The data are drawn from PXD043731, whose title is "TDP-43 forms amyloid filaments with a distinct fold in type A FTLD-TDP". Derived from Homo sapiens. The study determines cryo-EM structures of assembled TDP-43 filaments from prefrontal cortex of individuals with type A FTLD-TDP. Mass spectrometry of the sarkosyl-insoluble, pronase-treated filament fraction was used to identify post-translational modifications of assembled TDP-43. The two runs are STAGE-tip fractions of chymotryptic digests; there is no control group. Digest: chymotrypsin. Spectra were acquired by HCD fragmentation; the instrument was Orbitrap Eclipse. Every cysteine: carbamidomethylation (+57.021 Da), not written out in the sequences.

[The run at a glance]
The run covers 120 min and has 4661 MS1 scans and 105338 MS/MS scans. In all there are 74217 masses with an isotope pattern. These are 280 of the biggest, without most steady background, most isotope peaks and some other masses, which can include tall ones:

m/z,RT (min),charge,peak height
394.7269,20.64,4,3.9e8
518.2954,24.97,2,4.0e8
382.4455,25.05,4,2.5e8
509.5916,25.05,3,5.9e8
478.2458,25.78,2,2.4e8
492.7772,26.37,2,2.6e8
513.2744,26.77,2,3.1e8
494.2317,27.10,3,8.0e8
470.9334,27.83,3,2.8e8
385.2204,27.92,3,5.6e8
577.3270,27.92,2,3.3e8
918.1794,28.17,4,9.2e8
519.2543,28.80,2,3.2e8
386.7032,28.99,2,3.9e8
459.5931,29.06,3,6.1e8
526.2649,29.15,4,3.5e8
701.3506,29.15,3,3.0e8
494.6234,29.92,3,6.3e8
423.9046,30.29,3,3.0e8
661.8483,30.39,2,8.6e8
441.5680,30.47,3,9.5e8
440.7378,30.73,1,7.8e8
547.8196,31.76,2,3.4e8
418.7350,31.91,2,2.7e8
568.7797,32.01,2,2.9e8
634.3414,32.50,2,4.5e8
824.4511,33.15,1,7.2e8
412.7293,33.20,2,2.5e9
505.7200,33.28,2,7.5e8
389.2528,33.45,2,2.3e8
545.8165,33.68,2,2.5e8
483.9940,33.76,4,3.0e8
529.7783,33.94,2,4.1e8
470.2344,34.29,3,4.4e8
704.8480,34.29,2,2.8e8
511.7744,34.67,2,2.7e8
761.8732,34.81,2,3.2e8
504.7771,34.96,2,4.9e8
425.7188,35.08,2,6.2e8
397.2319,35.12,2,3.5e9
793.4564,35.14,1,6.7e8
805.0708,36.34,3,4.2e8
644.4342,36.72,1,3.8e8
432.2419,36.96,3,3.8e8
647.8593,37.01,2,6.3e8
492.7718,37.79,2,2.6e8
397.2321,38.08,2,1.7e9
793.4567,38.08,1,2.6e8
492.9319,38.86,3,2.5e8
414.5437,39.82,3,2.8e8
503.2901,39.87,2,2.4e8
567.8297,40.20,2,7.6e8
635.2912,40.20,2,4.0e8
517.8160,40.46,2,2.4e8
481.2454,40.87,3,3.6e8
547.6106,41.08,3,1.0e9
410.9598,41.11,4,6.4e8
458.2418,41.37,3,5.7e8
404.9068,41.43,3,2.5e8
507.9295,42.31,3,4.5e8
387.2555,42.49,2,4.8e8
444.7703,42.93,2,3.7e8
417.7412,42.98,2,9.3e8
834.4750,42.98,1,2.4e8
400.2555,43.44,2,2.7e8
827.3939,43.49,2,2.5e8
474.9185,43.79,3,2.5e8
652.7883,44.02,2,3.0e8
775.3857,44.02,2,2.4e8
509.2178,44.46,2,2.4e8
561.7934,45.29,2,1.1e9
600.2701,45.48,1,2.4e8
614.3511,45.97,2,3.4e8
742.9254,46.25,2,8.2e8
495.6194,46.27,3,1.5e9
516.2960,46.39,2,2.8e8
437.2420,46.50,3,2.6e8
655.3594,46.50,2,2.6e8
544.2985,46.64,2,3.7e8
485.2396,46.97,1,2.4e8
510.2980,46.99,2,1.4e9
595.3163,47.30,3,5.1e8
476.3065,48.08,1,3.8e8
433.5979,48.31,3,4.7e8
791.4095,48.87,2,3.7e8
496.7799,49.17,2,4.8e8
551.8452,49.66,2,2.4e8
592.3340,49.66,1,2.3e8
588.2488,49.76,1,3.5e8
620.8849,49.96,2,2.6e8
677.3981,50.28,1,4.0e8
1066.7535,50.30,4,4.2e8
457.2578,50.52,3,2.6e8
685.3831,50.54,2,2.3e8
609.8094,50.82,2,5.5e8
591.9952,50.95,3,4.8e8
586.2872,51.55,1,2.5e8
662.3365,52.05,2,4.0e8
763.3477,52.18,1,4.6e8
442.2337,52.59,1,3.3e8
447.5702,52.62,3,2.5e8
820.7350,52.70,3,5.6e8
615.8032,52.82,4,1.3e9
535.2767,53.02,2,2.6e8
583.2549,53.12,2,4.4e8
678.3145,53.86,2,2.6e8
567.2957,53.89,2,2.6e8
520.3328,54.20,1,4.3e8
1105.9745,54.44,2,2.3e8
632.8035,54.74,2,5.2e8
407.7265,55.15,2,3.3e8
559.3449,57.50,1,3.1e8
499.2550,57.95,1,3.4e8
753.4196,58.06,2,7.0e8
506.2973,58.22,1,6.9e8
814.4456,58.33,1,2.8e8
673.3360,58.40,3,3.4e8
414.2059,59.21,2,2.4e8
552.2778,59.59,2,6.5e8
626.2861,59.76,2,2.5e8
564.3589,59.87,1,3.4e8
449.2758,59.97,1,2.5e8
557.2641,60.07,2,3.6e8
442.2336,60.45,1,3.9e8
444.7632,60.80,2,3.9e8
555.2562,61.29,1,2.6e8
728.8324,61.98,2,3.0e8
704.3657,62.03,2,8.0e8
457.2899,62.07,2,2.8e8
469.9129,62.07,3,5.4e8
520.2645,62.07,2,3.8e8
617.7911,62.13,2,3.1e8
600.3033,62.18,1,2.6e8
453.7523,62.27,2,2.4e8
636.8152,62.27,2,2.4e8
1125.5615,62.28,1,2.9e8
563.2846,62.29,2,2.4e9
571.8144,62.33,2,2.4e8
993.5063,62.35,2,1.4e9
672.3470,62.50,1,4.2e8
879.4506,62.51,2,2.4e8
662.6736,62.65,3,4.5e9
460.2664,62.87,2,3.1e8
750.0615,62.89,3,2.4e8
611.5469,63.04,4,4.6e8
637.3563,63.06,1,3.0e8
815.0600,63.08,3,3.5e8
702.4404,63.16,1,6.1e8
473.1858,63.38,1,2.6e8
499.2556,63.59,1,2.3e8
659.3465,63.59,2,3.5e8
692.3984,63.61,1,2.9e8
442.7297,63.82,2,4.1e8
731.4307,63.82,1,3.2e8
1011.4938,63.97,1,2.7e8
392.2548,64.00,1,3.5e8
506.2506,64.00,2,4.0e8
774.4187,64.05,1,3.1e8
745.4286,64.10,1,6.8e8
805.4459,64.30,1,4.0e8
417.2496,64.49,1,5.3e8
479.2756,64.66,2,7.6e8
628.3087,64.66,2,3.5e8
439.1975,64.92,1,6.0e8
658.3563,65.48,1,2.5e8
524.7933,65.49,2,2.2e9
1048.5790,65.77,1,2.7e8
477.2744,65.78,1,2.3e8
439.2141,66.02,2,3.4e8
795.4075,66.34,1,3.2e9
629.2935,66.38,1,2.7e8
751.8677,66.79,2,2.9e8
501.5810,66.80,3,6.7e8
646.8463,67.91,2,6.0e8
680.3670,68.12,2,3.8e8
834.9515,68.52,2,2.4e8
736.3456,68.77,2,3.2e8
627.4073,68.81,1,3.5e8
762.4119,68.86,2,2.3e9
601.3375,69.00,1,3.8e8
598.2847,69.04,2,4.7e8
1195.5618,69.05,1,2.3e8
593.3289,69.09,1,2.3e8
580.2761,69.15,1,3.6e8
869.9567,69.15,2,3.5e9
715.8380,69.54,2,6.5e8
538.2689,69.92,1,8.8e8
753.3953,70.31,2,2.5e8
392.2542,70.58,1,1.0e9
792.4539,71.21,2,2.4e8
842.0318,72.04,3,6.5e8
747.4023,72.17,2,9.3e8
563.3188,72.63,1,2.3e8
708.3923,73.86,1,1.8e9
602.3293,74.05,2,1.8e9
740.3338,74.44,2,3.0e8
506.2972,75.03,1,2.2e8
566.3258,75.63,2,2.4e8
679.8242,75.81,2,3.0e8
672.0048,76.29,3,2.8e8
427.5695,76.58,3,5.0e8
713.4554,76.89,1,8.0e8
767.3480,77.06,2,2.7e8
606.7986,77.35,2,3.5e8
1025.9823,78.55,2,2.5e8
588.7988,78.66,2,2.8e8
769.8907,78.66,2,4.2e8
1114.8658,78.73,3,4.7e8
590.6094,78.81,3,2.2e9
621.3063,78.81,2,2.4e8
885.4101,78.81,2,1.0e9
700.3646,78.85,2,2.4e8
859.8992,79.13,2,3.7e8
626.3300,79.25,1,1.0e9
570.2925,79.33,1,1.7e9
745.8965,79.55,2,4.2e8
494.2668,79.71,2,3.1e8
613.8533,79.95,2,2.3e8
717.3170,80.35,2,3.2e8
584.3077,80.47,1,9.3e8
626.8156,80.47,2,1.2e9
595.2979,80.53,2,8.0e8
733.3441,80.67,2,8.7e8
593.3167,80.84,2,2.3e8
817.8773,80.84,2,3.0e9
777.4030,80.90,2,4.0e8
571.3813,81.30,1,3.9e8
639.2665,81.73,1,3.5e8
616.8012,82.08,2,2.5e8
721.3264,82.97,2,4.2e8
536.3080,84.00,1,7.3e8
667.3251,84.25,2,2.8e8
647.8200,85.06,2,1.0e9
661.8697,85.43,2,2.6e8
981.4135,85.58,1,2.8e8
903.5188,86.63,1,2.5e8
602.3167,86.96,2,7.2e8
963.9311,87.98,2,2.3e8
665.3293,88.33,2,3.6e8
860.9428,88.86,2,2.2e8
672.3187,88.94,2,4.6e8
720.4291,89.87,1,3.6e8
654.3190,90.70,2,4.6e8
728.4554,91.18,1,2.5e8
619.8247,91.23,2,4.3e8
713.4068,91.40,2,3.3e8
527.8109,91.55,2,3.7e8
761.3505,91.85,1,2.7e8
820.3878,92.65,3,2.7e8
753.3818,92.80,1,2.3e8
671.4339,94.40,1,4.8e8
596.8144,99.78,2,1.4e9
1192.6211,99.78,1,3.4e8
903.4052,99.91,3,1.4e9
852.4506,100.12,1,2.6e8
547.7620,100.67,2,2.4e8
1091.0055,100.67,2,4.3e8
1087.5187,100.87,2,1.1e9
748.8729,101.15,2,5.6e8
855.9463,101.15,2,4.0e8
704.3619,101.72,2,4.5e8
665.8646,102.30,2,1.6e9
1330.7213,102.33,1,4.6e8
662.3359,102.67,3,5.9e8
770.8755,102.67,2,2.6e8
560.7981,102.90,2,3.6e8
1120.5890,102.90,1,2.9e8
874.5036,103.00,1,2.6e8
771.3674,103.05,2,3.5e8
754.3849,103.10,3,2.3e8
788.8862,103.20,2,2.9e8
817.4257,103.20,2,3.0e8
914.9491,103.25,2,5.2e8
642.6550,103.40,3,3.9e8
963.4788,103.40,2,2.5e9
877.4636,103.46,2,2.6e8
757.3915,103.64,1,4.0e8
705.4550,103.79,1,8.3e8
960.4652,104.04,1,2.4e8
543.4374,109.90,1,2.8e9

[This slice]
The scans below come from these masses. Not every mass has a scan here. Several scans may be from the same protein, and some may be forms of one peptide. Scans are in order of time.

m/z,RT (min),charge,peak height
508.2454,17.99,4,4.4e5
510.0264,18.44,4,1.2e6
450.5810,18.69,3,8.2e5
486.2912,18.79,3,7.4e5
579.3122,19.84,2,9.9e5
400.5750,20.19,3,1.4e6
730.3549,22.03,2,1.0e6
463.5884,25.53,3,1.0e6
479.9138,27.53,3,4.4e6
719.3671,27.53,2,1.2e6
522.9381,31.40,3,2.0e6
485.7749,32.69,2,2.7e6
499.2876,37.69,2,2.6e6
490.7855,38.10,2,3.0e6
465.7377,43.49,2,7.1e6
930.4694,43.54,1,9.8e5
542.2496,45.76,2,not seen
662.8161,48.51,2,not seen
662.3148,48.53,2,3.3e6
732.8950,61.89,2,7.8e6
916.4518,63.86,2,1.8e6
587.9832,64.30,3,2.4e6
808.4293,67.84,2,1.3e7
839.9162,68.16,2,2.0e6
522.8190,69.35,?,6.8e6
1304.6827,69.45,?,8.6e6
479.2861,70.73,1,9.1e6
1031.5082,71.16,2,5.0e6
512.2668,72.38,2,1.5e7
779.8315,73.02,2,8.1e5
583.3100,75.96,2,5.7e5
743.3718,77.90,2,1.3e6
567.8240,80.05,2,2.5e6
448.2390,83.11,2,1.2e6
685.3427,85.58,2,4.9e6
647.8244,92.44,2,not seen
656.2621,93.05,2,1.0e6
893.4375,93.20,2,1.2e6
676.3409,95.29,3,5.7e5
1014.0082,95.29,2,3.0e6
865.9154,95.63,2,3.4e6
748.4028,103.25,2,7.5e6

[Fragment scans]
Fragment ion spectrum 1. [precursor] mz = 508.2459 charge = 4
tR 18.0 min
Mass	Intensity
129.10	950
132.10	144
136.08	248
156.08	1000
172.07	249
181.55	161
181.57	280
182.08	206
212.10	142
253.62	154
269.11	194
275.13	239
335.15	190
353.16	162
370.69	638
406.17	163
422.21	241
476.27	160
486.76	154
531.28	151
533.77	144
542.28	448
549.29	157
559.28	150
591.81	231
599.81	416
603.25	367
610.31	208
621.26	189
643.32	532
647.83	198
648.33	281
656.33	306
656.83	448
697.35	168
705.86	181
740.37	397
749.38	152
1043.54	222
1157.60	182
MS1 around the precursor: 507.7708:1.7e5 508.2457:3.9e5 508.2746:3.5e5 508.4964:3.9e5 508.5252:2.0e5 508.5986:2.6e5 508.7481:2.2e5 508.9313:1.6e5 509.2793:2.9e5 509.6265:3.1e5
Peak assignments: 156.08 is y1, 542.28 is y16+++, 656.83 is y12++, 599.81 is y11++, 740.37 is y14-NH3++, 603.25 is b6-H2O, 648.33 is y12-NH3++, 647.83 is y12-H2O++, 269.11 is b2, 621.26 is b6, 406.17 is b3, 353.16 is int. HGAS, 549.29 is y10++
Putative IDs:
1. MHHGASPNTTNVRGETALH (prob. 90%)
From: Ankyrin-3 (ANK3, Q12955)

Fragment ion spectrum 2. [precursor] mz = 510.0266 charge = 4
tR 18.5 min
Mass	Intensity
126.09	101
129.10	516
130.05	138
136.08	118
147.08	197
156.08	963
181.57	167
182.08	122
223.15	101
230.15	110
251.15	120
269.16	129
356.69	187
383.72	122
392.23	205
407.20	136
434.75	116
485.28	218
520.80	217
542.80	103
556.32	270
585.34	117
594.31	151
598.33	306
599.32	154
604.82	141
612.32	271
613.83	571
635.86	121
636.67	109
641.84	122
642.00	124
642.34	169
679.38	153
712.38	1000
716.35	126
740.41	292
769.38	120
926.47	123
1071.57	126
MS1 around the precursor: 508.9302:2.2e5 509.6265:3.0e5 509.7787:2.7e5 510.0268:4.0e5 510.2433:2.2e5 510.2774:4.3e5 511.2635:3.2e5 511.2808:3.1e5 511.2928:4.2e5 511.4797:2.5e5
Peak assignments: 712.38 is b6, 156.08 is y1, 613.83 is y12++, 598.33 is b5, 740.41 is y7, 612.32 is y6, 556.32 is y11++, 485.28 is y9++, 520.80 is y10++, 356.69 is b6++, 642.34 is y18+++ iso1, 599.32 is y17+++, 604.82 is y12-H2O++, 269.16 is y2, 642.00 is y18+++, 926.47 is b8, 251.15 is y2-H2O, 434.75 is y8++, 230.15 is int. TK
Putative IDs:
1. LQREANVDAATKKGNTALH (prob. 99%)
From: Ankyrin-3 (ANK3, Q12955)

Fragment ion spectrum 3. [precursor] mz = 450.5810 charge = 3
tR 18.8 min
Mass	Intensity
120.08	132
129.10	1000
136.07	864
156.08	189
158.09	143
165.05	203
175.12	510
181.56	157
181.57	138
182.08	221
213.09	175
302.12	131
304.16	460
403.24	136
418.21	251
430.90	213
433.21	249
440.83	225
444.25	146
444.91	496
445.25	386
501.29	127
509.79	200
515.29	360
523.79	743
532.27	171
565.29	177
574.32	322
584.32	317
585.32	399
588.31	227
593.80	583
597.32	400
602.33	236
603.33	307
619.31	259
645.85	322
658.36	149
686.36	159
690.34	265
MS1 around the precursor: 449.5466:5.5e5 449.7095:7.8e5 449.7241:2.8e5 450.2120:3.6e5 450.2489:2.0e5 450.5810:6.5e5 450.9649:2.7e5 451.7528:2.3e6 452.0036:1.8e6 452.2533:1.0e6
Peak assignments: 523.79 is b9++, 175.12 is y1, 444.91 is prec-NH3+++, 304.16 is y2, 597.32 is y10++, 690.34 is y6, 619.31 is y5, 433.21 is y3, 588.31 is b10++, 532.27 is y4, 158.09 is y1-NH3, 403.24 is b3, 120.08 is F immonium
Putative IDs:
1. RFVTRASVEER (prob. 99%)
From: Chromodomain-helicase-DNA-binding protein 5 (CHD5, Q8TDI0) (or a close relative)

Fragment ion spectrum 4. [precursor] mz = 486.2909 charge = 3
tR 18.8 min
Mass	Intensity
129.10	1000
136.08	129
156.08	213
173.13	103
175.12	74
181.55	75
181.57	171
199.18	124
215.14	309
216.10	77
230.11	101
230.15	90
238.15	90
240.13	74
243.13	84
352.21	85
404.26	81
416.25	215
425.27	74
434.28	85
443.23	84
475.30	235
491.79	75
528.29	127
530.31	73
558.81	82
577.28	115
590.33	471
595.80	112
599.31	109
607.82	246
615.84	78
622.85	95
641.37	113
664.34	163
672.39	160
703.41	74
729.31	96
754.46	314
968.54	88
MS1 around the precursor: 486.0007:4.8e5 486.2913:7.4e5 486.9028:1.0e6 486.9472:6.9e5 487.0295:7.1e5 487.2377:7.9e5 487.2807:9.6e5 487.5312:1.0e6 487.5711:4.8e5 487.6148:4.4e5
Peak assignments: 590.33 is y5, 754.46 is b7, 475.30 is y4, 672.39 is y12++, 199.18 is a2, 238.15 is y4++, 352.21 is y6++, 434.28 is b8++, 404.26 is y3, 615.84 is y11++, 491.79 is b9++, 175.12 is y1, 425.27 is b8-H2O++, 703.41 is y6
Putative IDs:
1. LLDRGAKIDAKTR (prob. 99%)
From: Ankyrin-3 (ANK3, Q12955)

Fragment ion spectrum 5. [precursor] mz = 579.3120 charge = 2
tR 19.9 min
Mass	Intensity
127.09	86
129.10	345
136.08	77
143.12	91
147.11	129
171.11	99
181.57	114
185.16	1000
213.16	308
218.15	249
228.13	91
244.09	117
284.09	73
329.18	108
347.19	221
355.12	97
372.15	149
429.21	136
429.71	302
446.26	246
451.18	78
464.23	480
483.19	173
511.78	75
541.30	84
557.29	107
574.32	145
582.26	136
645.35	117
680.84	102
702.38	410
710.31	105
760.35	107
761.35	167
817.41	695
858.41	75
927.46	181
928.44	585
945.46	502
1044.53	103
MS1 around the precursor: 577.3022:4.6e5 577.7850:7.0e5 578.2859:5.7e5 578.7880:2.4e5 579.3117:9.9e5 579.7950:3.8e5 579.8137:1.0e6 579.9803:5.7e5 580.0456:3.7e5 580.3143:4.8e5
Peak assignments: 185.16 is a2, 817.41 is y8, 928.44 is y9-NH3, 945.46 is y9, 464.23 is y9-H2O++, 702.38 is y7, 129.10 is y1-H2O, 213.16 is b2, 218.15 is y2, 446.26 is y4, 347.19 is y3, 927.46 is y9-H2O, 372.15 is int. QDGA, 574.32 is y5, 147.11 is y1, 244.09 is int. QD, 329.18 is y3-H2O, 557.29 is y5-NH3, 1044.53 is y10, 228.13 is int. VQ
Putative IDs:
1. LVQDGAQVEAK (prob. 99%)
From: Ankyrin-3 (ANK3, Q12955)

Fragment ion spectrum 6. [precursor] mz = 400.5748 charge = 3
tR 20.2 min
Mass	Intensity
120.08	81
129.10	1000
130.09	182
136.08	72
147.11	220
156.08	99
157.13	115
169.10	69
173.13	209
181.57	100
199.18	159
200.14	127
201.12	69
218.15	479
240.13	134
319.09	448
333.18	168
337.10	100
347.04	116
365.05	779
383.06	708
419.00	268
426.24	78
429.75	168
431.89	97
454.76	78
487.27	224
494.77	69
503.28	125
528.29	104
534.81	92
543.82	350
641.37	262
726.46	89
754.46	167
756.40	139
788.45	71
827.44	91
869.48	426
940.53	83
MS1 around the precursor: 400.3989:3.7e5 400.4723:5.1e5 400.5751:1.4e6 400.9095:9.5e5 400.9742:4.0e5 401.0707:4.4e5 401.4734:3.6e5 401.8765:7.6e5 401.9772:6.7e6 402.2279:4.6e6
Against scan 4, the neutral mass is about 257.15 Da lighter. Shared peaks include scan 4's b7. Moved by the same mass, divided by the ion's charge: scan 4's y3 to 147.11 (y1 here), y4 to 218.15 (y2 here), y5 to 333.18 (y3 here), y11++ to 487.27 (y9++ here), y12++ to 543.82 (y10++ here).
Peak assignments: 129.10 is y1-H2O, 218.15 is y2, 543.82 is y10++, 487.27 is y9++, 147.11 is y1, 130.09 is y1-NH3, 333.18 is y3, 754.46 is b7, 199.18 is a2, 200.14 is y2-H2O, 534.81 is y10-H2O++, 726.46 is a7, 201.12 is y2-NH3
Putative IDs:
1. LLDRGAKIDAK (prob. 99%)
From: Ankyrin-3 (ANK3, Q12955)

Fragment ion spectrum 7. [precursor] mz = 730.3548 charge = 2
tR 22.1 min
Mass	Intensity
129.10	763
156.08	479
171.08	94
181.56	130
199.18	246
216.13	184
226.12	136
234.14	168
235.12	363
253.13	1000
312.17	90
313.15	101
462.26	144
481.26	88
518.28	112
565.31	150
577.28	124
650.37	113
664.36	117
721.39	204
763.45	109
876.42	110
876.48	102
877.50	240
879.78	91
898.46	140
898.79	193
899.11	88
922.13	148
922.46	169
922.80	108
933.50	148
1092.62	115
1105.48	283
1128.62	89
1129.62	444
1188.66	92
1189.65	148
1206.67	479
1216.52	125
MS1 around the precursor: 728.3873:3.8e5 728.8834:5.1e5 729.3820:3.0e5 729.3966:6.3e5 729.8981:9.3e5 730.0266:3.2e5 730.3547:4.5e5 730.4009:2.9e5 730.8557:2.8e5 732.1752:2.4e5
Peak assignments: 129.10 is y1-H2O, 1105.48 is y10, 199.18 is a2, 216.13 is y2-H2O, 234.14 is y2, 462.26 is y4, 1216.52 is y11-NH3, 577.28 is y5
Putative IDs:
1. LLQNDNNADVESK (prob. 90%)
From: Ankyrin-3 (ANK3, Q12955)

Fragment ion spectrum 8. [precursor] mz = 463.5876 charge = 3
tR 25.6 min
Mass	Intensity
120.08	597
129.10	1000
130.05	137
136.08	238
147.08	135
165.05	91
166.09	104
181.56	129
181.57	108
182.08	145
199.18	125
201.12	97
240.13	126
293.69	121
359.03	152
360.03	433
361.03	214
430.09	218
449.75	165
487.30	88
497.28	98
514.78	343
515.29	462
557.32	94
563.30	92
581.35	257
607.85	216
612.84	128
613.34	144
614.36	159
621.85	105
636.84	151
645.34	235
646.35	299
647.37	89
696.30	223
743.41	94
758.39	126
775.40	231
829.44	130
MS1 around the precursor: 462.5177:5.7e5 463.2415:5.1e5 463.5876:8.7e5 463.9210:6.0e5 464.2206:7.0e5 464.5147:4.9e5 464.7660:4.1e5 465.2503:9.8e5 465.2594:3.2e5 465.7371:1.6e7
Peak assignments: 515.29 is b5, 514.78 is b9++, 646.35 is y5, 645.34 is y11++, 775.40 is y6, 614.36 is b6, 636.84 is y11-NH3++, 613.34 is b11-NH3++, 130.05 is y1-NH3, 147.08 is y1, 612.84 is b11-H2O++, 621.85 is b11++, 497.28 is b5-H2O, 201.12 is b2, 743.41 is b7, 487.30 is a5
Putative IDs:
1. VTRASVEERITQ (prob. 99%)
From: Chromodomain-helicase-DNA-binding protein 5 (CHD5, Q8TDI0) (or a close relative)

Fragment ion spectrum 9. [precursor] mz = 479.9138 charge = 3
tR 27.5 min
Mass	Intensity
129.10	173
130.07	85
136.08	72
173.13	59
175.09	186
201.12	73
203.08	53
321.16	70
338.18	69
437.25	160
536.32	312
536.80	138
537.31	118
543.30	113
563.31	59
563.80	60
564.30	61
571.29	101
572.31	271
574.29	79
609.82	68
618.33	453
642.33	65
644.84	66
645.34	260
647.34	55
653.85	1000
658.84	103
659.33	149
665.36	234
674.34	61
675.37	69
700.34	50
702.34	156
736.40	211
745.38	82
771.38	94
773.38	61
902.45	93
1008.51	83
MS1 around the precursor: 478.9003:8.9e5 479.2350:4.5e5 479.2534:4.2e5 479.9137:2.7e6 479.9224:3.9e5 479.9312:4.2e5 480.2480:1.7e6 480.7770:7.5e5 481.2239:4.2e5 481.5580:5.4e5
Peak assignments: 653.85 is y12++, 618.33 is y11++, 536.32 is y4, 645.34 is y12-NH3++, 665.36 is y5, 736.40 is y6, 175.09 is a2, 437.25 is y3, 702.34 is b7, 1008.51 is y9, 745.38 is a8, 136.08 is Y immonium, 321.16 is y2-NH3, 338.18 is y2, 609.82 is y11-NH3++, 644.84 is y12-H2O++, 773.38 is b8, 674.34 is a7, 203.08 is b2
Putative IDs:
1. MAARSGQAEVVRY (prob. 99%)
From: Ankyrin-3 (ANK3, Q12955)

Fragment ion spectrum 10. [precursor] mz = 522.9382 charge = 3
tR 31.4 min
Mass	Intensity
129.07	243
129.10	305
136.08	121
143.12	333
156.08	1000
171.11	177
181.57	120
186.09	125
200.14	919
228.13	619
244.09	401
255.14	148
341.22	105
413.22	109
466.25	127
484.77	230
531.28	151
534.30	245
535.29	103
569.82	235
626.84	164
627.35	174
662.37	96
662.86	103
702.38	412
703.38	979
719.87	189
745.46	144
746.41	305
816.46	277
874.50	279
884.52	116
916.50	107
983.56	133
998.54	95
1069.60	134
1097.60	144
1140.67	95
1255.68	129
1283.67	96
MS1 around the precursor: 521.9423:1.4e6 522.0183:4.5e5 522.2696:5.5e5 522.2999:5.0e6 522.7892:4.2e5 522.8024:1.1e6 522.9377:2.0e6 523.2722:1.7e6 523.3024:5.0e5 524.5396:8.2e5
Peak assignments: 156.08 is y1, 244.09 is b3, 534.30 is y10++, 129.07 is b2, 569.82 is y11++, 484.77 is y9++, 719.87 is y14++, 627.35 is y12++ iso1, 626.84 is y12++, 255.14 is y2, 413.22 is y4, 662.86 is y13++ iso1, 662.37 is y13++
Putative IDs:
1. GADANAVTRQGIASVH (prob. 99%)
From: Ankyrin-3 (ANK3, Q12955)

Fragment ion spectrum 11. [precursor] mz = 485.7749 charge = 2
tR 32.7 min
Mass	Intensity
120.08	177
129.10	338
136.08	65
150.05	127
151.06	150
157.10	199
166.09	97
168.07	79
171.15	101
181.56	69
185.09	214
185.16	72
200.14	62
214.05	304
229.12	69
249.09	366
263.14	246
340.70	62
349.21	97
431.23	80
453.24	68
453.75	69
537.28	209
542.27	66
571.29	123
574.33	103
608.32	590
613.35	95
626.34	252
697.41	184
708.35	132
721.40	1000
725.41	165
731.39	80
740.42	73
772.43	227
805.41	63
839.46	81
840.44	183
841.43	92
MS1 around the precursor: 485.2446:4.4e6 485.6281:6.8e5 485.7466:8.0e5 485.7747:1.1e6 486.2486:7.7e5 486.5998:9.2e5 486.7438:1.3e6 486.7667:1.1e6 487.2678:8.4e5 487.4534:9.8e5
Peak assignments: 608.32 is b6-H2O, 626.34 is b6, 697.41 is a7, 840.44 is y8-NH3, 725.41 is b7, 839.46 is b8, 229.12 is y2-NH3
Putative IDs:
1. LGRNANVNL (prob. 90%)
From: Ankyrin-3 (ANK3, Q12955)

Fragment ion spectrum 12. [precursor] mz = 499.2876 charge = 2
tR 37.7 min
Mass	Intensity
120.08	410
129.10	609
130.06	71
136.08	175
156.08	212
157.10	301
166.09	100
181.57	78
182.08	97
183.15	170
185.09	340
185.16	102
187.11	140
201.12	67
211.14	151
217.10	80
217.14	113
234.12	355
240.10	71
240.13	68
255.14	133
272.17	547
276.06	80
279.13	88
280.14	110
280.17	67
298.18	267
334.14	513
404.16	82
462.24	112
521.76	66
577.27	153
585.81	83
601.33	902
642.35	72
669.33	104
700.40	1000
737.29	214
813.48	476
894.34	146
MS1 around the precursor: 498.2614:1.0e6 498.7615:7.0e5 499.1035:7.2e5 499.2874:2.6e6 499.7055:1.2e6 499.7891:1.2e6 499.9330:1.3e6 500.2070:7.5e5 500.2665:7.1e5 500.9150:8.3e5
Peak assignments: 700.40 is y6, 601.33 is y5, 272.17 is y2, 813.48 is y7, 185.09 is b2, 157.10 is a2, 298.18 is b3, 183.15 is int. PI-CO, 211.14 is int. PI, 255.14 is y2-NH3, 280.17 is b3-H2O, 201.12 is int. VT
Putative IDs:
1. SPIVTVEPR (prob. 99%)
From: Ankyrin-3 (ANK3, Q12955) (or a close relative)

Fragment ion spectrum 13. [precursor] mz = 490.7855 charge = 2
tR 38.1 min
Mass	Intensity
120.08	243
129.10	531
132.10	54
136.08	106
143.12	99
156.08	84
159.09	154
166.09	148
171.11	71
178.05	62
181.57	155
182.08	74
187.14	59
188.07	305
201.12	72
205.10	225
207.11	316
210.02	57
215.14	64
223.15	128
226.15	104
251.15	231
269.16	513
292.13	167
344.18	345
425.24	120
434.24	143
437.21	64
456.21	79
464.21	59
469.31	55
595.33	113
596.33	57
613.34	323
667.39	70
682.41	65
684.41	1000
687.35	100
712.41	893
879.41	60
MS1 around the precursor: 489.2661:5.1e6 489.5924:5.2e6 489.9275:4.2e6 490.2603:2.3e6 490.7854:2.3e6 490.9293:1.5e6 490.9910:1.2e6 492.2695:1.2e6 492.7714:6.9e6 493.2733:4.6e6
Peak assignments: 684.41 is a7, 712.41 is b7, 269.16 is y2, 613.34 is b6, 251.15 is y2-H2O, 425.24 is b8++, 595.33 is b6-H2O, 132.10 is y1
Putative IDs:
1. RQGIASVHL (prob. 75%)
2. GTGLRAGVHI (prob. 10%)
3. anything else (prob. 15%)
From: Ankyrin-3 (ANK3, Q12955), if the peptide is right

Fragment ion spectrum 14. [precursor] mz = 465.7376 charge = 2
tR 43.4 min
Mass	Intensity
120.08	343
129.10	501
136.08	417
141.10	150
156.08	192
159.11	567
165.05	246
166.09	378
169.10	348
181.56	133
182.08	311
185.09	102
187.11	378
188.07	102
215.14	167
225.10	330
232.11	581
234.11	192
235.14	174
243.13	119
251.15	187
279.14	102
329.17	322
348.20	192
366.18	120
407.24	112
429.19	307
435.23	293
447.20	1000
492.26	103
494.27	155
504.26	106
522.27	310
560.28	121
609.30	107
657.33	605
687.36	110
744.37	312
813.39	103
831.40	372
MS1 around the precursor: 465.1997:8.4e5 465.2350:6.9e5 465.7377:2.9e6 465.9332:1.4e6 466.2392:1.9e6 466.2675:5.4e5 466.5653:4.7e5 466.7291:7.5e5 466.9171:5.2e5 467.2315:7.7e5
Peak assignments: 447.20 is y4, 657.33 is y6, 159.11 is a2, 187.11 is b2, 166.09 is y1, 831.40 is y8, 169.10 is b2-H2O, 120.08 is F immonium, 225.10 is int. HS, 329.17 is y6++, 744.37 is y7, 429.19 is y4-H2O, 435.23 is int. SPIH, 348.20 is int. PIH, 251.15 is int. IH, 560.28 is y5, 813.39 is y8-H2O, 492.26 is int. PIHSG, 185.09 is int. SP
Putative IDs:
1. VSSPIHSGF (prob. 99%)
From: Ankyrin-3 (ANK3, Q12955)

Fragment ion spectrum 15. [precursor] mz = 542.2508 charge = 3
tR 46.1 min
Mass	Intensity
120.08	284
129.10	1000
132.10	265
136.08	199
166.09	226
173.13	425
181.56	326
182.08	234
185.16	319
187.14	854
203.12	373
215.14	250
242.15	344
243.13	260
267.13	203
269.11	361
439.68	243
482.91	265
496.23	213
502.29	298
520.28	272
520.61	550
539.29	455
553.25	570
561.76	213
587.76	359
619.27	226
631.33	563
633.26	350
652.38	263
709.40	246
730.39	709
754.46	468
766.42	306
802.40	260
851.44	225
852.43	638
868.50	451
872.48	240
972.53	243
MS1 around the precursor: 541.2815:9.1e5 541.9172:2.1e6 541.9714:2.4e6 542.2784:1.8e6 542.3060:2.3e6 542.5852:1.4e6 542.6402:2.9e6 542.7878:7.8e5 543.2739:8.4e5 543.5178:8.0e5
Peak assignments: 553.25 is b10++, 269.11 is b2, 633.26 is b11++, 242.15 is y2-H2O, 132.10 is y1, 243.13 is y2-NH3, 439.68 is b8++, 496.23 is b9++
Putative IDs:
1. HMATQGDHLNCVQL picked at isotope +1 (prob. 90%)
From: Ankyrin-3 (ANK3, Q12955)

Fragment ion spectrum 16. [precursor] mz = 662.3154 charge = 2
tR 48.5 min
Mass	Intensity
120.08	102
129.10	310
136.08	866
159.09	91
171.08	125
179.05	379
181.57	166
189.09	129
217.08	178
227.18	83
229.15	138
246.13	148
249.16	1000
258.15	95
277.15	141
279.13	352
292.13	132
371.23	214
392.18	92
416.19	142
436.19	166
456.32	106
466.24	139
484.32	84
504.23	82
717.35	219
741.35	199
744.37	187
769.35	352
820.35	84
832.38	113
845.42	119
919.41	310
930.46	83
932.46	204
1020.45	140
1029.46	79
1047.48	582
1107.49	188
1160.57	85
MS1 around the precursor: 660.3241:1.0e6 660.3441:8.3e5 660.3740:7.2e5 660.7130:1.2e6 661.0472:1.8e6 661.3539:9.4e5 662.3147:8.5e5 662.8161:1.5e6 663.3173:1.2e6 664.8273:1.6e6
Peak assignments: 249.16 is a2, 136.08 is Y immonium, 1047.48 is y10, 279.13 is y2, 932.46 is y9, 744.37 is y7, 416.19 is y3, 277.15 is b2, 189.09 is int. ST, 171.08 is int. ST-H2O, 845.42 is y8, 392.18 is b3, 1160.57 is y11, 1029.46 is y10-H2O
Putative IDs:
1. YIDSTGGTLHPY (prob. 99%)
From: Chromodomain-helicase-DNA-binding protein 5 (CHD5, Q8TDI0)

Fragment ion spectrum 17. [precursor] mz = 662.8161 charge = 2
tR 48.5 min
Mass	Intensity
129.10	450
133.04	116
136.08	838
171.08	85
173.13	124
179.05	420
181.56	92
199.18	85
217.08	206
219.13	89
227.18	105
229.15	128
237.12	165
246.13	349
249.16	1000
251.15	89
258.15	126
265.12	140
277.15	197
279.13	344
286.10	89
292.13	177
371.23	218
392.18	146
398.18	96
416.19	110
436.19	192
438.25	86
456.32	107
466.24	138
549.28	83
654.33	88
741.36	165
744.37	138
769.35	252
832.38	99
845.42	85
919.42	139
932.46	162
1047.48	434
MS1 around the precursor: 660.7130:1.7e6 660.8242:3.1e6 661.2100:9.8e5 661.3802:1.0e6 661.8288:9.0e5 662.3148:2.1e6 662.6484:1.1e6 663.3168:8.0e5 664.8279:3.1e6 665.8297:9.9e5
Peak assignments: 249.16 is a2, 136.08 is Y immonium, 1047.48 is y10, 279.13 is y2, 277.15 is b2, 932.46 is y9, 392.18 is b3, 744.37 is y7, 416.19 is y3, 398.18 is y3-H2O, 251.15 is int. LH, 845.42 is y8
Putative IDs:
1. YIDSTGGTLHPY picked at isotope +1 (prob. 99%)
From: Chromodomain-helicase-DNA-binding protein 5 (CHD5, Q8TDI0)

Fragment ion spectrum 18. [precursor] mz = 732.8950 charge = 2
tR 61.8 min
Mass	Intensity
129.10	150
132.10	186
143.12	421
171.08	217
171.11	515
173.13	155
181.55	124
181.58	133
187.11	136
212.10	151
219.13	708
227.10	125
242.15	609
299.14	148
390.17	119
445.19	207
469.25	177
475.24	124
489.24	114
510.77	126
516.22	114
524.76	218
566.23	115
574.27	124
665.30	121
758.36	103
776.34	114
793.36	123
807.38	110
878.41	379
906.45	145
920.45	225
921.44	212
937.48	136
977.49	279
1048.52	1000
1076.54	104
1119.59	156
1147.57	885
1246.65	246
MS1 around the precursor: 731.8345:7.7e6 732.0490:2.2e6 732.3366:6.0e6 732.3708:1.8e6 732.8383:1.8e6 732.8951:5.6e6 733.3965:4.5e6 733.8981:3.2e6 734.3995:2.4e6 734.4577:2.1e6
Peak assignments: 1048.52 is b10, 219.13 is y2, 242.15 is b3, 171.11 is b2, 143.12 is a2, 1246.65 is b12, 524.76 is b10++, 132.10 is y1, 187.11 is int. VS
Putative IDs:
1. AVALQQGHDQVVSL (prob. 99%)
From: Ankyrin-3 (ANK3, Q12955)

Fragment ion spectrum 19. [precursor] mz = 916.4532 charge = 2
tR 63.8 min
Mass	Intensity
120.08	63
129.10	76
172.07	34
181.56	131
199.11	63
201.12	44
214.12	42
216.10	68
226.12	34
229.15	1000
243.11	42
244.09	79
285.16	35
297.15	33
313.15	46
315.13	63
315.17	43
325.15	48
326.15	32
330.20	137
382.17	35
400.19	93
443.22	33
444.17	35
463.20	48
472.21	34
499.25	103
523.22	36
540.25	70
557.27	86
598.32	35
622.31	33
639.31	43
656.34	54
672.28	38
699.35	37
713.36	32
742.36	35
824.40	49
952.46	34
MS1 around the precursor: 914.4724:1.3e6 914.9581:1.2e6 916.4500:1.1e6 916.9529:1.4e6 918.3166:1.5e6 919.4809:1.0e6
Peak assignments: 229.15 is y2, 330.20 is y3, 557.27 is b6, 540.25 is b6-NH3, 216.10 is int. TN, 120.08 is F immonium, 199.11 is int. TP, 656.34 is b7, 824.40 is b9-NH3, 201.12 is b2, 315.17 is b3, 639.31 is b7-NH3, 214.12 is int. NV, 243.11 is int. QN, 285.16 is int. ANV, 172.07 is int. NG, 952.46 is b10-NH3, 443.22 is b5, 297.15 is b3-H2O
Putative IDs:
1. VTNGANVNAQSQNGFTPL (prob. 90%)
From: Ankyrin-3 (ANK3, Q12955)

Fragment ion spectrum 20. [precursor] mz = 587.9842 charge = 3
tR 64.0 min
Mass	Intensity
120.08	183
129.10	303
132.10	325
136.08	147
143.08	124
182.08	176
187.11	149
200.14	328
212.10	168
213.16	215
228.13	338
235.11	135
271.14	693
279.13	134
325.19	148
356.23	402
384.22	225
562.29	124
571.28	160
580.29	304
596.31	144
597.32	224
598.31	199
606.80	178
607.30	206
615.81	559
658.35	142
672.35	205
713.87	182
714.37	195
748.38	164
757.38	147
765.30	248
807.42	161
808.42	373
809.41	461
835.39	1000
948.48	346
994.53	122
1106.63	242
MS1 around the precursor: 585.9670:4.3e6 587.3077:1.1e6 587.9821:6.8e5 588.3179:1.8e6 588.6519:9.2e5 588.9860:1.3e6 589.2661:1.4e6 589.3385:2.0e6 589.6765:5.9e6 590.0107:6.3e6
Peak assignments: 615.81 is b12++, 132.10 is y1, 580.29 is b11++, 213.16 is y2-H2O, 607.30 is b12-NH3++, 672.35 is b13++, 714.37 is b14-NH3++, 713.87 is b14-H2O++, 606.80 is b12-H2O++, 807.42 is b16-NH3++, 571.28 is b11-H2O++, 757.38 is b15-H2O++
Putative IDs:
1. VTRDGKNATTDALTSVL (prob. 90%)
From: Ankyrin-3 (ANK3, Q12955)

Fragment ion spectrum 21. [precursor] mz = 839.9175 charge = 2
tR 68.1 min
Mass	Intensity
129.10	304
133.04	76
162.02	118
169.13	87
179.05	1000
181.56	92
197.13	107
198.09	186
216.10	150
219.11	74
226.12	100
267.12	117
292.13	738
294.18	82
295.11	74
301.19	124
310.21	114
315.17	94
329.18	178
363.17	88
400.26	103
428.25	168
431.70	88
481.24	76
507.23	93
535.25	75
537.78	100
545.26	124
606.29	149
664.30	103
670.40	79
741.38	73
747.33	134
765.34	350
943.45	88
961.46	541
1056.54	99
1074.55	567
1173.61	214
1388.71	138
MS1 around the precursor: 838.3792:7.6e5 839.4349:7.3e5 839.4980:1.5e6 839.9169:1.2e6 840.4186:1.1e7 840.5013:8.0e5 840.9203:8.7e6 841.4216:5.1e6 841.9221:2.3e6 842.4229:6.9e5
Peak assignments: nothing assigned
Putative IDs: no reliable match

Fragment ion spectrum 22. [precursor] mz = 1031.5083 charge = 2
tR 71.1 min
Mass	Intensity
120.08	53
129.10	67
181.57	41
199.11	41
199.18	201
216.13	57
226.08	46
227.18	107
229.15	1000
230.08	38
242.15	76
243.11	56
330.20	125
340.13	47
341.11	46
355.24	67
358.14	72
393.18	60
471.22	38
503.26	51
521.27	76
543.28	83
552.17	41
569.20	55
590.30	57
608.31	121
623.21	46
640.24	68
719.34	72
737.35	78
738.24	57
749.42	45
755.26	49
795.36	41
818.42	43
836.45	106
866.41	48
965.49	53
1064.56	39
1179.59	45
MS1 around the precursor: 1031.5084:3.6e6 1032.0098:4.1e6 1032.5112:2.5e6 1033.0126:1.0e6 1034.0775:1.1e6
Compared with scan 7, this peptide measures about 602.31 Da heavier. Shifted by that mass: that scan's y2 to 836.45 (y8 here), y4 to 1064.56 (y10 here), y5 to 1179.59 (y11 here).
Peak assignments: 229.15 is y2, 199.18 is a2, 330.20 is y3, 227.18 is b2, 836.45 is y8, 242.15 is int. LQ, 358.14 is int. QND, 355.24 is b3, 393.18 is int. SGFT, 590.30 is y11++, 216.13 is int. SK, 243.11 is int. QN, 120.08 is F immonium, 965.49 is y9, 866.41 is b8-NH3, 749.42 is y7, 1179.59 is y11, 795.36 is b7-NH3, 199.11 is int. TP, 1064.56 is y10, 230.08 is int. ND, 471.22 is int. LQND
Putative IDs:
1. LLQNDNNADVESKSGFTPL (prob. 99%)
From: Ankyrin-3 (ANK3, Q12955)

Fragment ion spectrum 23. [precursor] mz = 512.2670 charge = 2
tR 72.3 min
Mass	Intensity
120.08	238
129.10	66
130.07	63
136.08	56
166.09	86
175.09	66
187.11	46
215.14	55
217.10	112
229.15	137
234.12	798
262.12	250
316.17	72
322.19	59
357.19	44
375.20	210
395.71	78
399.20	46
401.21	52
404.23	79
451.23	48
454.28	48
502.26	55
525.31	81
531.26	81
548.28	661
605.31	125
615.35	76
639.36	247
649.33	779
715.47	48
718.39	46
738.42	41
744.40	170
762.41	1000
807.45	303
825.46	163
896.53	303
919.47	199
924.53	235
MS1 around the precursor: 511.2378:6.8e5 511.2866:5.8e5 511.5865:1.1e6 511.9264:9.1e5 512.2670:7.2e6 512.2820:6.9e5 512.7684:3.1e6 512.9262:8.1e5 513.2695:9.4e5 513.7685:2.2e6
Peak assignments: 762.41 is y6, 234.12 is a2, 649.33 is y5, 548.28 is y4, 262.12 is b2, 120.08 is F immonium, 375.20 is b3, 166.09 is y1, 531.26 is y4-NH3, 316.17 is y5-H2O++, 322.19 is y2, 215.14 is int. LT, 451.23 is y3, 357.19 is b3-H2O
Putative IDs:
1. NFLTPERF (prob. 99%)
From: Chromodomain-helicase-DNA-binding protein 5 (CHD5, Q8TDI0) (or a close relative)

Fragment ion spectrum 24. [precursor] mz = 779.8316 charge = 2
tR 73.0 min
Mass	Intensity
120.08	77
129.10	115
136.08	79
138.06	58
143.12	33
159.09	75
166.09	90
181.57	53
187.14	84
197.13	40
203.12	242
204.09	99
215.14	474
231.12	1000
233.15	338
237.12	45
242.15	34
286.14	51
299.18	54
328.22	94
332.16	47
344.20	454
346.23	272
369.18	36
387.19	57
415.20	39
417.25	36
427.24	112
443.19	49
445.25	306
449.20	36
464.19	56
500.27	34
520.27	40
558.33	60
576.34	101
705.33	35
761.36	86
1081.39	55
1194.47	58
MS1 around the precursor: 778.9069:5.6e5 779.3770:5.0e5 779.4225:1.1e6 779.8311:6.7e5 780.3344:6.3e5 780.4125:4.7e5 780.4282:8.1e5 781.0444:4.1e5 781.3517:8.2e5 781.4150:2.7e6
Peak assignments: 166.09 is y1, 120.08 is F immonium, 159.09 is W immonium, 1194.47 is b10, 1081.39 is b9, 237.12 is y2
Putative IDs:
1. DSDWNPHNDIQAF (prob. 90%)
From: Chromodomain-helicase-DNA-binding protein 5 (CHD5, Q8TDI0) (or a close relative)

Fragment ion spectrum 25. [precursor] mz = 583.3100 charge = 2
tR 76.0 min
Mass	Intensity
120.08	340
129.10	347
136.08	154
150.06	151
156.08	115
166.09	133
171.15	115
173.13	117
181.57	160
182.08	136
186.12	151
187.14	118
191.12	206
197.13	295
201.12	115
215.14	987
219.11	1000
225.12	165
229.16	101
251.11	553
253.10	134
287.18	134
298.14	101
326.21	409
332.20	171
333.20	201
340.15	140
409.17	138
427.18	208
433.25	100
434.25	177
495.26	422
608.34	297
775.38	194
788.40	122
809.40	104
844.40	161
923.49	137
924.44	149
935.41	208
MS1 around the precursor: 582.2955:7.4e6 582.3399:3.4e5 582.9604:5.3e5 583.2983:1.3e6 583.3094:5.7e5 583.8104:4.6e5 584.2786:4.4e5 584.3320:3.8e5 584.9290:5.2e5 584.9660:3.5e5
Peak assignments: 215.14 is a2, 495.26 is y5, 120.08 is F immonium, 608.34 is y6, 427.18 is b4-H2O, 225.12 is b2-H2O, 340.15 is b3-H2O, 923.49 is y9, 166.09 is y1
Putative IDs:
1. EIDSLIGKGSF (prob. 90%)
From: Dual specificity tyrosine-phosphorylation-regulated kinase 1A (DYRK1A, Q13627) (or a close relative)

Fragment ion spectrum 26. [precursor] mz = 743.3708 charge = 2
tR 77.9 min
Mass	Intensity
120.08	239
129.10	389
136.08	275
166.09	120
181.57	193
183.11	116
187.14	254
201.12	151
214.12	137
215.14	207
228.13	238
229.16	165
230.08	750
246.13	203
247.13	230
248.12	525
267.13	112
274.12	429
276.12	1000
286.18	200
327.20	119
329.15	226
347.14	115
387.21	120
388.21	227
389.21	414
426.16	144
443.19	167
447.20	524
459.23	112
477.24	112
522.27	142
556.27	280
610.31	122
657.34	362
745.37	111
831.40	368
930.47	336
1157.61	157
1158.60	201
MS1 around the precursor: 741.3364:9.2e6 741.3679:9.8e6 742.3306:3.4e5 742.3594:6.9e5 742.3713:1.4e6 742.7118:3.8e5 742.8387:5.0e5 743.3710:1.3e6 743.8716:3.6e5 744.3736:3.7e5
Relative to scan 14, this peptide measures about 555.27 Da heavier. Shared peaks include that scan's y1, y4, y6 and y8.
Peak assignments: 230.08 is b2, 447.20 is y4, 831.40 is y8, 657.34 is y6, 930.47 is y9, 556.27 is b5, 120.08 is F immonium, 329.15 is b3, 1158.60 is b11-H2O, 443.19 is b4, 1157.61 is y11, 426.16 is b4-NH3, 166.09 is y1, 327.20 is int. VNL
Putative IDs:
1. DNVNLVSSPIHSGF (prob. 99%)
From: Ankyrin-3 (ANK3, Q12955)

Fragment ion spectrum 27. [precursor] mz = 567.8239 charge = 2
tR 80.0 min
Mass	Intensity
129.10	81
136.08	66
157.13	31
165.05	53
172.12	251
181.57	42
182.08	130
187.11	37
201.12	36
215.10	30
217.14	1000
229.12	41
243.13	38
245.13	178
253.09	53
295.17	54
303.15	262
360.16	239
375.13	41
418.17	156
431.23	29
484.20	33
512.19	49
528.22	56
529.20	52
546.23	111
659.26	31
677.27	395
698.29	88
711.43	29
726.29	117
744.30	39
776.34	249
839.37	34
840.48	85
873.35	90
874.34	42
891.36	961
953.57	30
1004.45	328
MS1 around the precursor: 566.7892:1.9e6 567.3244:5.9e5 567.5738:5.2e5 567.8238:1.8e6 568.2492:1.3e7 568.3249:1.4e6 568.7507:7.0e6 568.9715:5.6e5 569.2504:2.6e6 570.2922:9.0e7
Peak assignments: 182.08 is y1, 840.48 is b7, 136.08 is Y immonium, 295.17 is y2, 953.57 is b8, 711.43 is b6
Putative IDs:
1. VKELQLELY (prob. 85%)
2. TQALALIELY (prob. 5%)
From: Chromodomain-helicase-DNA-binding protein 5 (CHD5, Q8TDI0)

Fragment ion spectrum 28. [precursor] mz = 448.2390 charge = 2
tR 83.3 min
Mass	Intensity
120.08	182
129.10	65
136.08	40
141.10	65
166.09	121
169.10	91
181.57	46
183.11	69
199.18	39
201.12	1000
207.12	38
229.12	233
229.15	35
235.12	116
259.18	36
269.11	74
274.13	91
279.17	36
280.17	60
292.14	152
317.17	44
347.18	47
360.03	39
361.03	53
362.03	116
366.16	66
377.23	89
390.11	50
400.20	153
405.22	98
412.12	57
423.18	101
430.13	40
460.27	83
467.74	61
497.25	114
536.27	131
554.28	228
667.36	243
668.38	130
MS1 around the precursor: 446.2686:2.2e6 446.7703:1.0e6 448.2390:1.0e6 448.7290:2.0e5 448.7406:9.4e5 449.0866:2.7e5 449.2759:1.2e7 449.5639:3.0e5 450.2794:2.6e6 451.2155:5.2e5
Peak assignments: 201.12 is a2, 667.36 is y6, 229.12 is b2, 554.28 is y5, 400.20 is y3, 292.14 is int. GPH, 235.12 is int. PH, 497.25 is y4, 423.18 is int. GPHM, 405.22 is int. LGPH, 269.11 is int. HM, 366.16 is int. PHM, 317.17 is b6++, 207.12 is int. PH-CO
Putative IDs:
1. DLLGPHML (prob. 99%)
From: Chromodomain-helicase-DNA-binding protein 5 (CHD5, Q8TDI0) (or a close relative)

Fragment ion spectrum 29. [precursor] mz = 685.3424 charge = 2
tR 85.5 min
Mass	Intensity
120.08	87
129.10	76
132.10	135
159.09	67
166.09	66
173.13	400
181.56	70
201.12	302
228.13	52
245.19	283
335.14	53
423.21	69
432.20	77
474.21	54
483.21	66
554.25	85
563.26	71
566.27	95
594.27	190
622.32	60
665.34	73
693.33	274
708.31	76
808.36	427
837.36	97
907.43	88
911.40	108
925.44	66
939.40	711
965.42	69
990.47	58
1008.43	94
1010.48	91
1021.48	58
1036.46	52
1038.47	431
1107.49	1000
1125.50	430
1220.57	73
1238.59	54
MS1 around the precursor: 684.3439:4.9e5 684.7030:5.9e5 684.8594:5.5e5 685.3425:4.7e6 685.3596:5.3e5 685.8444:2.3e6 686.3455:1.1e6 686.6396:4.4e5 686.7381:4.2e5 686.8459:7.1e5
Peak assignments: 1107.49 is b11-H2O, 939.40 is b9, 1038.47 is b10, 1125.50 is b11, 808.36 is b8, 173.13 is int. SL-CO, 201.12 is int. SL, 245.19 is y2, 693.33 is b7, 594.27 is b6, 132.10 is y1, 911.40 is a9, 566.27 is a6, 1010.48 is a10, 554.25 is b11-H2O++, 665.34 is a7, 1220.57 is b12-H2O, 563.26 is b11++, 1238.59 is b12
Putative IDs:
1. AAQEGHVDMVSLL (prob. 99%)
From: Ankyrin-3 (ANK3, Q12955)

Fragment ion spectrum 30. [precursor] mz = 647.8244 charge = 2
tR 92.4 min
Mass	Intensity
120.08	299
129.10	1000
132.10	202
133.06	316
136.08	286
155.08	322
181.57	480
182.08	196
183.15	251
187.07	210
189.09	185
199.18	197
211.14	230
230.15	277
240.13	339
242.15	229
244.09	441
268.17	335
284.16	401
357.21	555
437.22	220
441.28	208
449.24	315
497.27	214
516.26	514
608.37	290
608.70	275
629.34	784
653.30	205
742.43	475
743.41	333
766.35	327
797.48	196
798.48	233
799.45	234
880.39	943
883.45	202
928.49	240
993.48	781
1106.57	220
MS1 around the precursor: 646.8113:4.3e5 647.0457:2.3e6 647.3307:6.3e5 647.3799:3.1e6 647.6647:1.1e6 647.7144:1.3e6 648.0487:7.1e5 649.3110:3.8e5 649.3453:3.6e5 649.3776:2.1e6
Peak assignments: 880.39 is y6, 993.48 is y7, 284.16 is b3-H2O, 766.35 is y5, 120.08 is F immonium, 1106.57 is y8, 189.09 is b2
Putative IDs:
1. STIINWEREF (prob. 90%)
From: Chromodomain-helicase-DNA-binding protein 5 (CHD5, Q8TDI0) (or a close relative)

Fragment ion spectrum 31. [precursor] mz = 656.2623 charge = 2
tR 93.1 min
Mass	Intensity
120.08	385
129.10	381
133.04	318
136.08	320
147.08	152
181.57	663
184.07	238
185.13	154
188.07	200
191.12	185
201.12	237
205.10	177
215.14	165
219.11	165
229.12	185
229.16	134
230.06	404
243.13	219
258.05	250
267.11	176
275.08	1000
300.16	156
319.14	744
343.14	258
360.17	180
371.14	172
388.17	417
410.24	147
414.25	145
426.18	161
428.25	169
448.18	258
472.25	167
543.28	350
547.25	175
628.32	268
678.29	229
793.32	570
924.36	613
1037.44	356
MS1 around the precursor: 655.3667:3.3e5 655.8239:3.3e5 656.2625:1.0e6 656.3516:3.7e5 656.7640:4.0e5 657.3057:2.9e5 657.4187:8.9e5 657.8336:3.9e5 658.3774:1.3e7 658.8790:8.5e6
Peak assignments: 275.08 is b2, 319.14 is y2, 924.36 is y7, 793.32 is y6, 388.17 is b3, 1037.44 is y8, 136.08 is Y immonium, 133.04 is a1, 448.18 is y3, 258.05 is b2-NH3, 201.12 is int. VE-CO, 678.29 is y5, 229.12 is int. VE, 267.11 is int. EH, 547.25 is y4, 371.14 is b3-NH3
Putative IDs:
1. CNLMDMVEHY (prob. 99%)
From: Megakaryocyte-associated tyrosine-protein kinase (MATK, P42679)

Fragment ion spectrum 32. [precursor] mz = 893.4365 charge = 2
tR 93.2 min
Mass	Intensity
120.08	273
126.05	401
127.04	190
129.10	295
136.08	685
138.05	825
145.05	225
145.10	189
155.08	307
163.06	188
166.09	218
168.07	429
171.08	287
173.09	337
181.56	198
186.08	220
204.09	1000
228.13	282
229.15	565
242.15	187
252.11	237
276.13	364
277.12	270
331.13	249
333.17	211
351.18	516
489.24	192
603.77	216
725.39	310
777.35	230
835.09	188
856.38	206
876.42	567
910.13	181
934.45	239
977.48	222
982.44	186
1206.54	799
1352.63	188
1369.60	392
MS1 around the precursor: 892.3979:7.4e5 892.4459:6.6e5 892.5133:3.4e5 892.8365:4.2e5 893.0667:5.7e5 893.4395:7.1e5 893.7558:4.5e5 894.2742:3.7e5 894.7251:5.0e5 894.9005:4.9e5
Peak assignments: 1206.54 is b11, 136.08 is Y immonium, 876.42 is b8, 351.18 is b3, 1369.60 is b12, 331.13 is int. TND, 252.11 is b2, 777.35 is b7, 977.48 is b9, 603.77 is b11++, 333.17 is b3-H2O, 489.24 is b9++
Putative IDs:
1. HNVPVDDVTNDYLTAL (prob. 90%)
From: Ankyrin-3 (ANK3, Q12955)

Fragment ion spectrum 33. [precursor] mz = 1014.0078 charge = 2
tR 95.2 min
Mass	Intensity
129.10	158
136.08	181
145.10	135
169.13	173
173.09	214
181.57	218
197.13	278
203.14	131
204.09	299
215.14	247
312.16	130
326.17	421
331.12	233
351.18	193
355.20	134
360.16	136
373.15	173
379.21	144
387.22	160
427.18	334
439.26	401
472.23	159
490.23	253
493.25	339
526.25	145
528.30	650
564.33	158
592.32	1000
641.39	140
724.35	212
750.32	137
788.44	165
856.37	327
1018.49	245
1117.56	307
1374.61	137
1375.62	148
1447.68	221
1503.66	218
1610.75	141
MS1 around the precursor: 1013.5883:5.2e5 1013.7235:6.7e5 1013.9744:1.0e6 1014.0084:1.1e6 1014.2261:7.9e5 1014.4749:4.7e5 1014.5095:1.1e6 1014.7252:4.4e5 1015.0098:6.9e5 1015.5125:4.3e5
Relative to scan 32, this peptide measures about 241.14 Da heavier. Moved by the same mass: that scan's b2 to 493.25 (b4 here), b3 to 592.32 (b5 here), b7 to 1018.49 (b9 here), b8 to 1117.56 (b10 here), b11 to 1447.68 (b13 here).
Peak assignments: 592.32 is b5, 493.25 is b4, 427.18 is int. PVDD, 1117.56 is b10, 1018.49 is b9, 331.12 is int. TND, 1447.68 is b13, 724.35 is b13++, 351.18 is int. HNV, 136.08 is Y immonium, 788.44 is b7, 564.33 is a5, 526.25 is int. PVDDV, 379.21 is b3, 1610.75 is b14, 203.14 is y2, 312.16 is int. PVD
Putative IDs:
1. LQHNVPVDDVTNDYLTAL (prob. 99%)
From: Ankyrin-3 (ANK3, Q12955)

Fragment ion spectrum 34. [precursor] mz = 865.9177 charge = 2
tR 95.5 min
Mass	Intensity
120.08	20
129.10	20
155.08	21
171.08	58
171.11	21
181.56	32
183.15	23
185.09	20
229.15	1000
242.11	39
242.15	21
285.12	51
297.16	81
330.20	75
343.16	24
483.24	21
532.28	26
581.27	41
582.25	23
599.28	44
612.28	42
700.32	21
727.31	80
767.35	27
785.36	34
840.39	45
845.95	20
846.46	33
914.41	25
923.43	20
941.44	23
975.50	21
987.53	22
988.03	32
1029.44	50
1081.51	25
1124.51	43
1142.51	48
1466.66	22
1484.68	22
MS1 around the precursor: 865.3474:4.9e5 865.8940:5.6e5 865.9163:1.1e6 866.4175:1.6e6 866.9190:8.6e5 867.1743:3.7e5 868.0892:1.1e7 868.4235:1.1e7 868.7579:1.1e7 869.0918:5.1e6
Peak assignments: 229.15 is y2, 297.16 is int. PAQ, 727.31 is int. PAQWED, 330.20 is y3, 285.12 is b4-H2O, 1029.44 is b10, 1142.51 is b11, 599.28 is b7, 1124.51 is b11-H2O, 612.28 is int. PAQWE, 581.27 is b7-H2O, 785.36 is b8, 767.35 is b8-H2O, 914.41 is b9, 343.16 is int. GTSP, 582.25 is b7-NH3, 1484.68 is b15-H2O, 483.24 is int. PAQW, 185.09 is int. SP
Putative IDs:
1. GGTSPAQWEDITGTTPL (prob. 90%)
From: Ankyrin-3 (ANK3, Q12955)

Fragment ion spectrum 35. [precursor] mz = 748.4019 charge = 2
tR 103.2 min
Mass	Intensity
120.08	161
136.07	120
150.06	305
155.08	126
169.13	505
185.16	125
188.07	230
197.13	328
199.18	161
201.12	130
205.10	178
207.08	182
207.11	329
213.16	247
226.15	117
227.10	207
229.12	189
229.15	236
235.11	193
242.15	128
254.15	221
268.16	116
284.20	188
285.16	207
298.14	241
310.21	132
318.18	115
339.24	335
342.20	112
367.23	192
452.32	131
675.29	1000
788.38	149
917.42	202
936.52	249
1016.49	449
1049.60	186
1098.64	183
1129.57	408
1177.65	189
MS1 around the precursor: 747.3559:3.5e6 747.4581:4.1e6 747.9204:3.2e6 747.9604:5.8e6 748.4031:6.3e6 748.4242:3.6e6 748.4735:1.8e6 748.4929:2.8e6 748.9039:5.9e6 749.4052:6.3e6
Peak assignments: 675.29 is y6, 1016.49 is y9, 1129.57 is y10, 339.24 is a4, 150.06 is y1, 254.15 is int. GPV, 917.42 is y8, 367.23 is b4, 120.08 is F immonium, 788.38 is y7, 310.21 is int. PVI, 268.16 is b3, 342.20 is int. IVE
Putative IDs:
1. LGPVIVEIPHFGSM (prob. 99%)
From: Ankyrin-3 (ANK3, Q12955)

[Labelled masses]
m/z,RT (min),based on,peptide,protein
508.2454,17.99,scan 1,MHHGASPNTTNVRGETALH,ANK3
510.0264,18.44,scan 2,LQREANVDAATKKGNTALH,ANK3
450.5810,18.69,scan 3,RFVTRASVEER,CHD5 (or a close relative)
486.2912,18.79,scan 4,LLDRGAKIDAKTR,ANK3
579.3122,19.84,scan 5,LVQDGAQVEAK,ANK3
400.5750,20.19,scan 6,LLDRGAKIDAK,ANK3
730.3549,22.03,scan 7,LLQNDNNADVESK,ANK3
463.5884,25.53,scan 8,VTRASVEERITQ,CHD5 (or a close relative)
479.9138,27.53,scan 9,MAARSGQAEVVRY,ANK3
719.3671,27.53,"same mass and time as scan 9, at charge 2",MAARSGQAEVVRY,ANK3
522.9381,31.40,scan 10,GADANAVTRQGIASVH,ANK3
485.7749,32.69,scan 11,LGRNANVNL,ANK3
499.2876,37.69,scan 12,SPIVTVEPR,ANK3 (or a close relative)
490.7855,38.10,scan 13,RQGIASVHL (uncertain),"ANK3, if the peptide is right"
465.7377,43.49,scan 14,VSSPIHSGF,ANK3
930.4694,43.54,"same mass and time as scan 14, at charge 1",VSSPIHSGF,ANK3
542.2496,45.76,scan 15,HMATQGDHLNCVQL picked at isotope +1,ANK3
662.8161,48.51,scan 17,YIDSTGGTLHPY picked at isotope +1,CHD5
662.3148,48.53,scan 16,YIDSTGGTLHPY,CHD5
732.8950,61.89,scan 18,AVALQQGHDQVVSL,ANK3
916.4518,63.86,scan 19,VTNGANVNAQSQNGFTPL,ANK3
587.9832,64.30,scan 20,VTRDGKNATTDALTSVL,ANK3
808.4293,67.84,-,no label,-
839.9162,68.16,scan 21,no label,-
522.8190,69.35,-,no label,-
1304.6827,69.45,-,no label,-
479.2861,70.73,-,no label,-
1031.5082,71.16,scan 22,LLQNDNNADVESKSGFTPL,ANK3
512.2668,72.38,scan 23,NFLTPERF,CHD5 (or a close relative)
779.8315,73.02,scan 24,DSDWNPHNDIQAF,CHD5 (or a close relative)
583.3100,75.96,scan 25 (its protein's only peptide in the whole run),EIDSLIGKGSF,DYRK1A (or a close relative) (rests on one peptide)
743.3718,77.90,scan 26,DNVNLVSSPIHSGF,ANK3
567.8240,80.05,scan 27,VKELQLELY,CHD5
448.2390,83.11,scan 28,DLLGPHML,CHD5 (or a close relative)
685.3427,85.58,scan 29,AAQEGHVDMVSLL,ANK3
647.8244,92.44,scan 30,STIINWEREF,CHD5 (or a close relative)
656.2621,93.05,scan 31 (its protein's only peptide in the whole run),CNLMDMVEHY,MATK (rests on one peptide)
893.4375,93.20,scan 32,HNVPVDDVTNDYLTAL,ANK3
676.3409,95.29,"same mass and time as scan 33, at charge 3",LQHNVPVDDVTNDYLTAL,ANK3
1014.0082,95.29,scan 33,LQHNVPVDDVTNDYLTAL,ANK3
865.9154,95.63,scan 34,GGTSPAQWEDITGTTPL,ANK3
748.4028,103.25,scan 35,LGPVIVEIPHFGSM,ANK3

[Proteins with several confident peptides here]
- Scans 1, 2, 4, 5, 6, 7, 9, 10, 11, 12, 14, 15, 18, 19, 20, 22, 26, 29, 32, 33, 34 and 35: 22 peptides of Ankyrin-3 (ANK3, Q12955). These scans cover residues 94-112, 127-144, 178-191, 221-239, 287-299, 339-352, 354-371, 453-495, 654-669, 671-692, 971-984, 1057-1070, 1200-1208, 1250-1266 and 4142-4158 of its 4377 residues. 1 of the peptides could also come from a close relative. Scan 13 may belong here too.
- Scans 3, 8, 16, 17, 23, 24, 27, 28 and 30: 8 peptides of Chromodomain-helicase-DNA-binding protein 5 (CHD5, Q8TDI0). These scans cover residues 526-534, 692-703, 759-768, 891-898, 922-929, 1119-1131 and 1147-1160 of its 1954 residues. 6 of the peptides could also come from a close relative.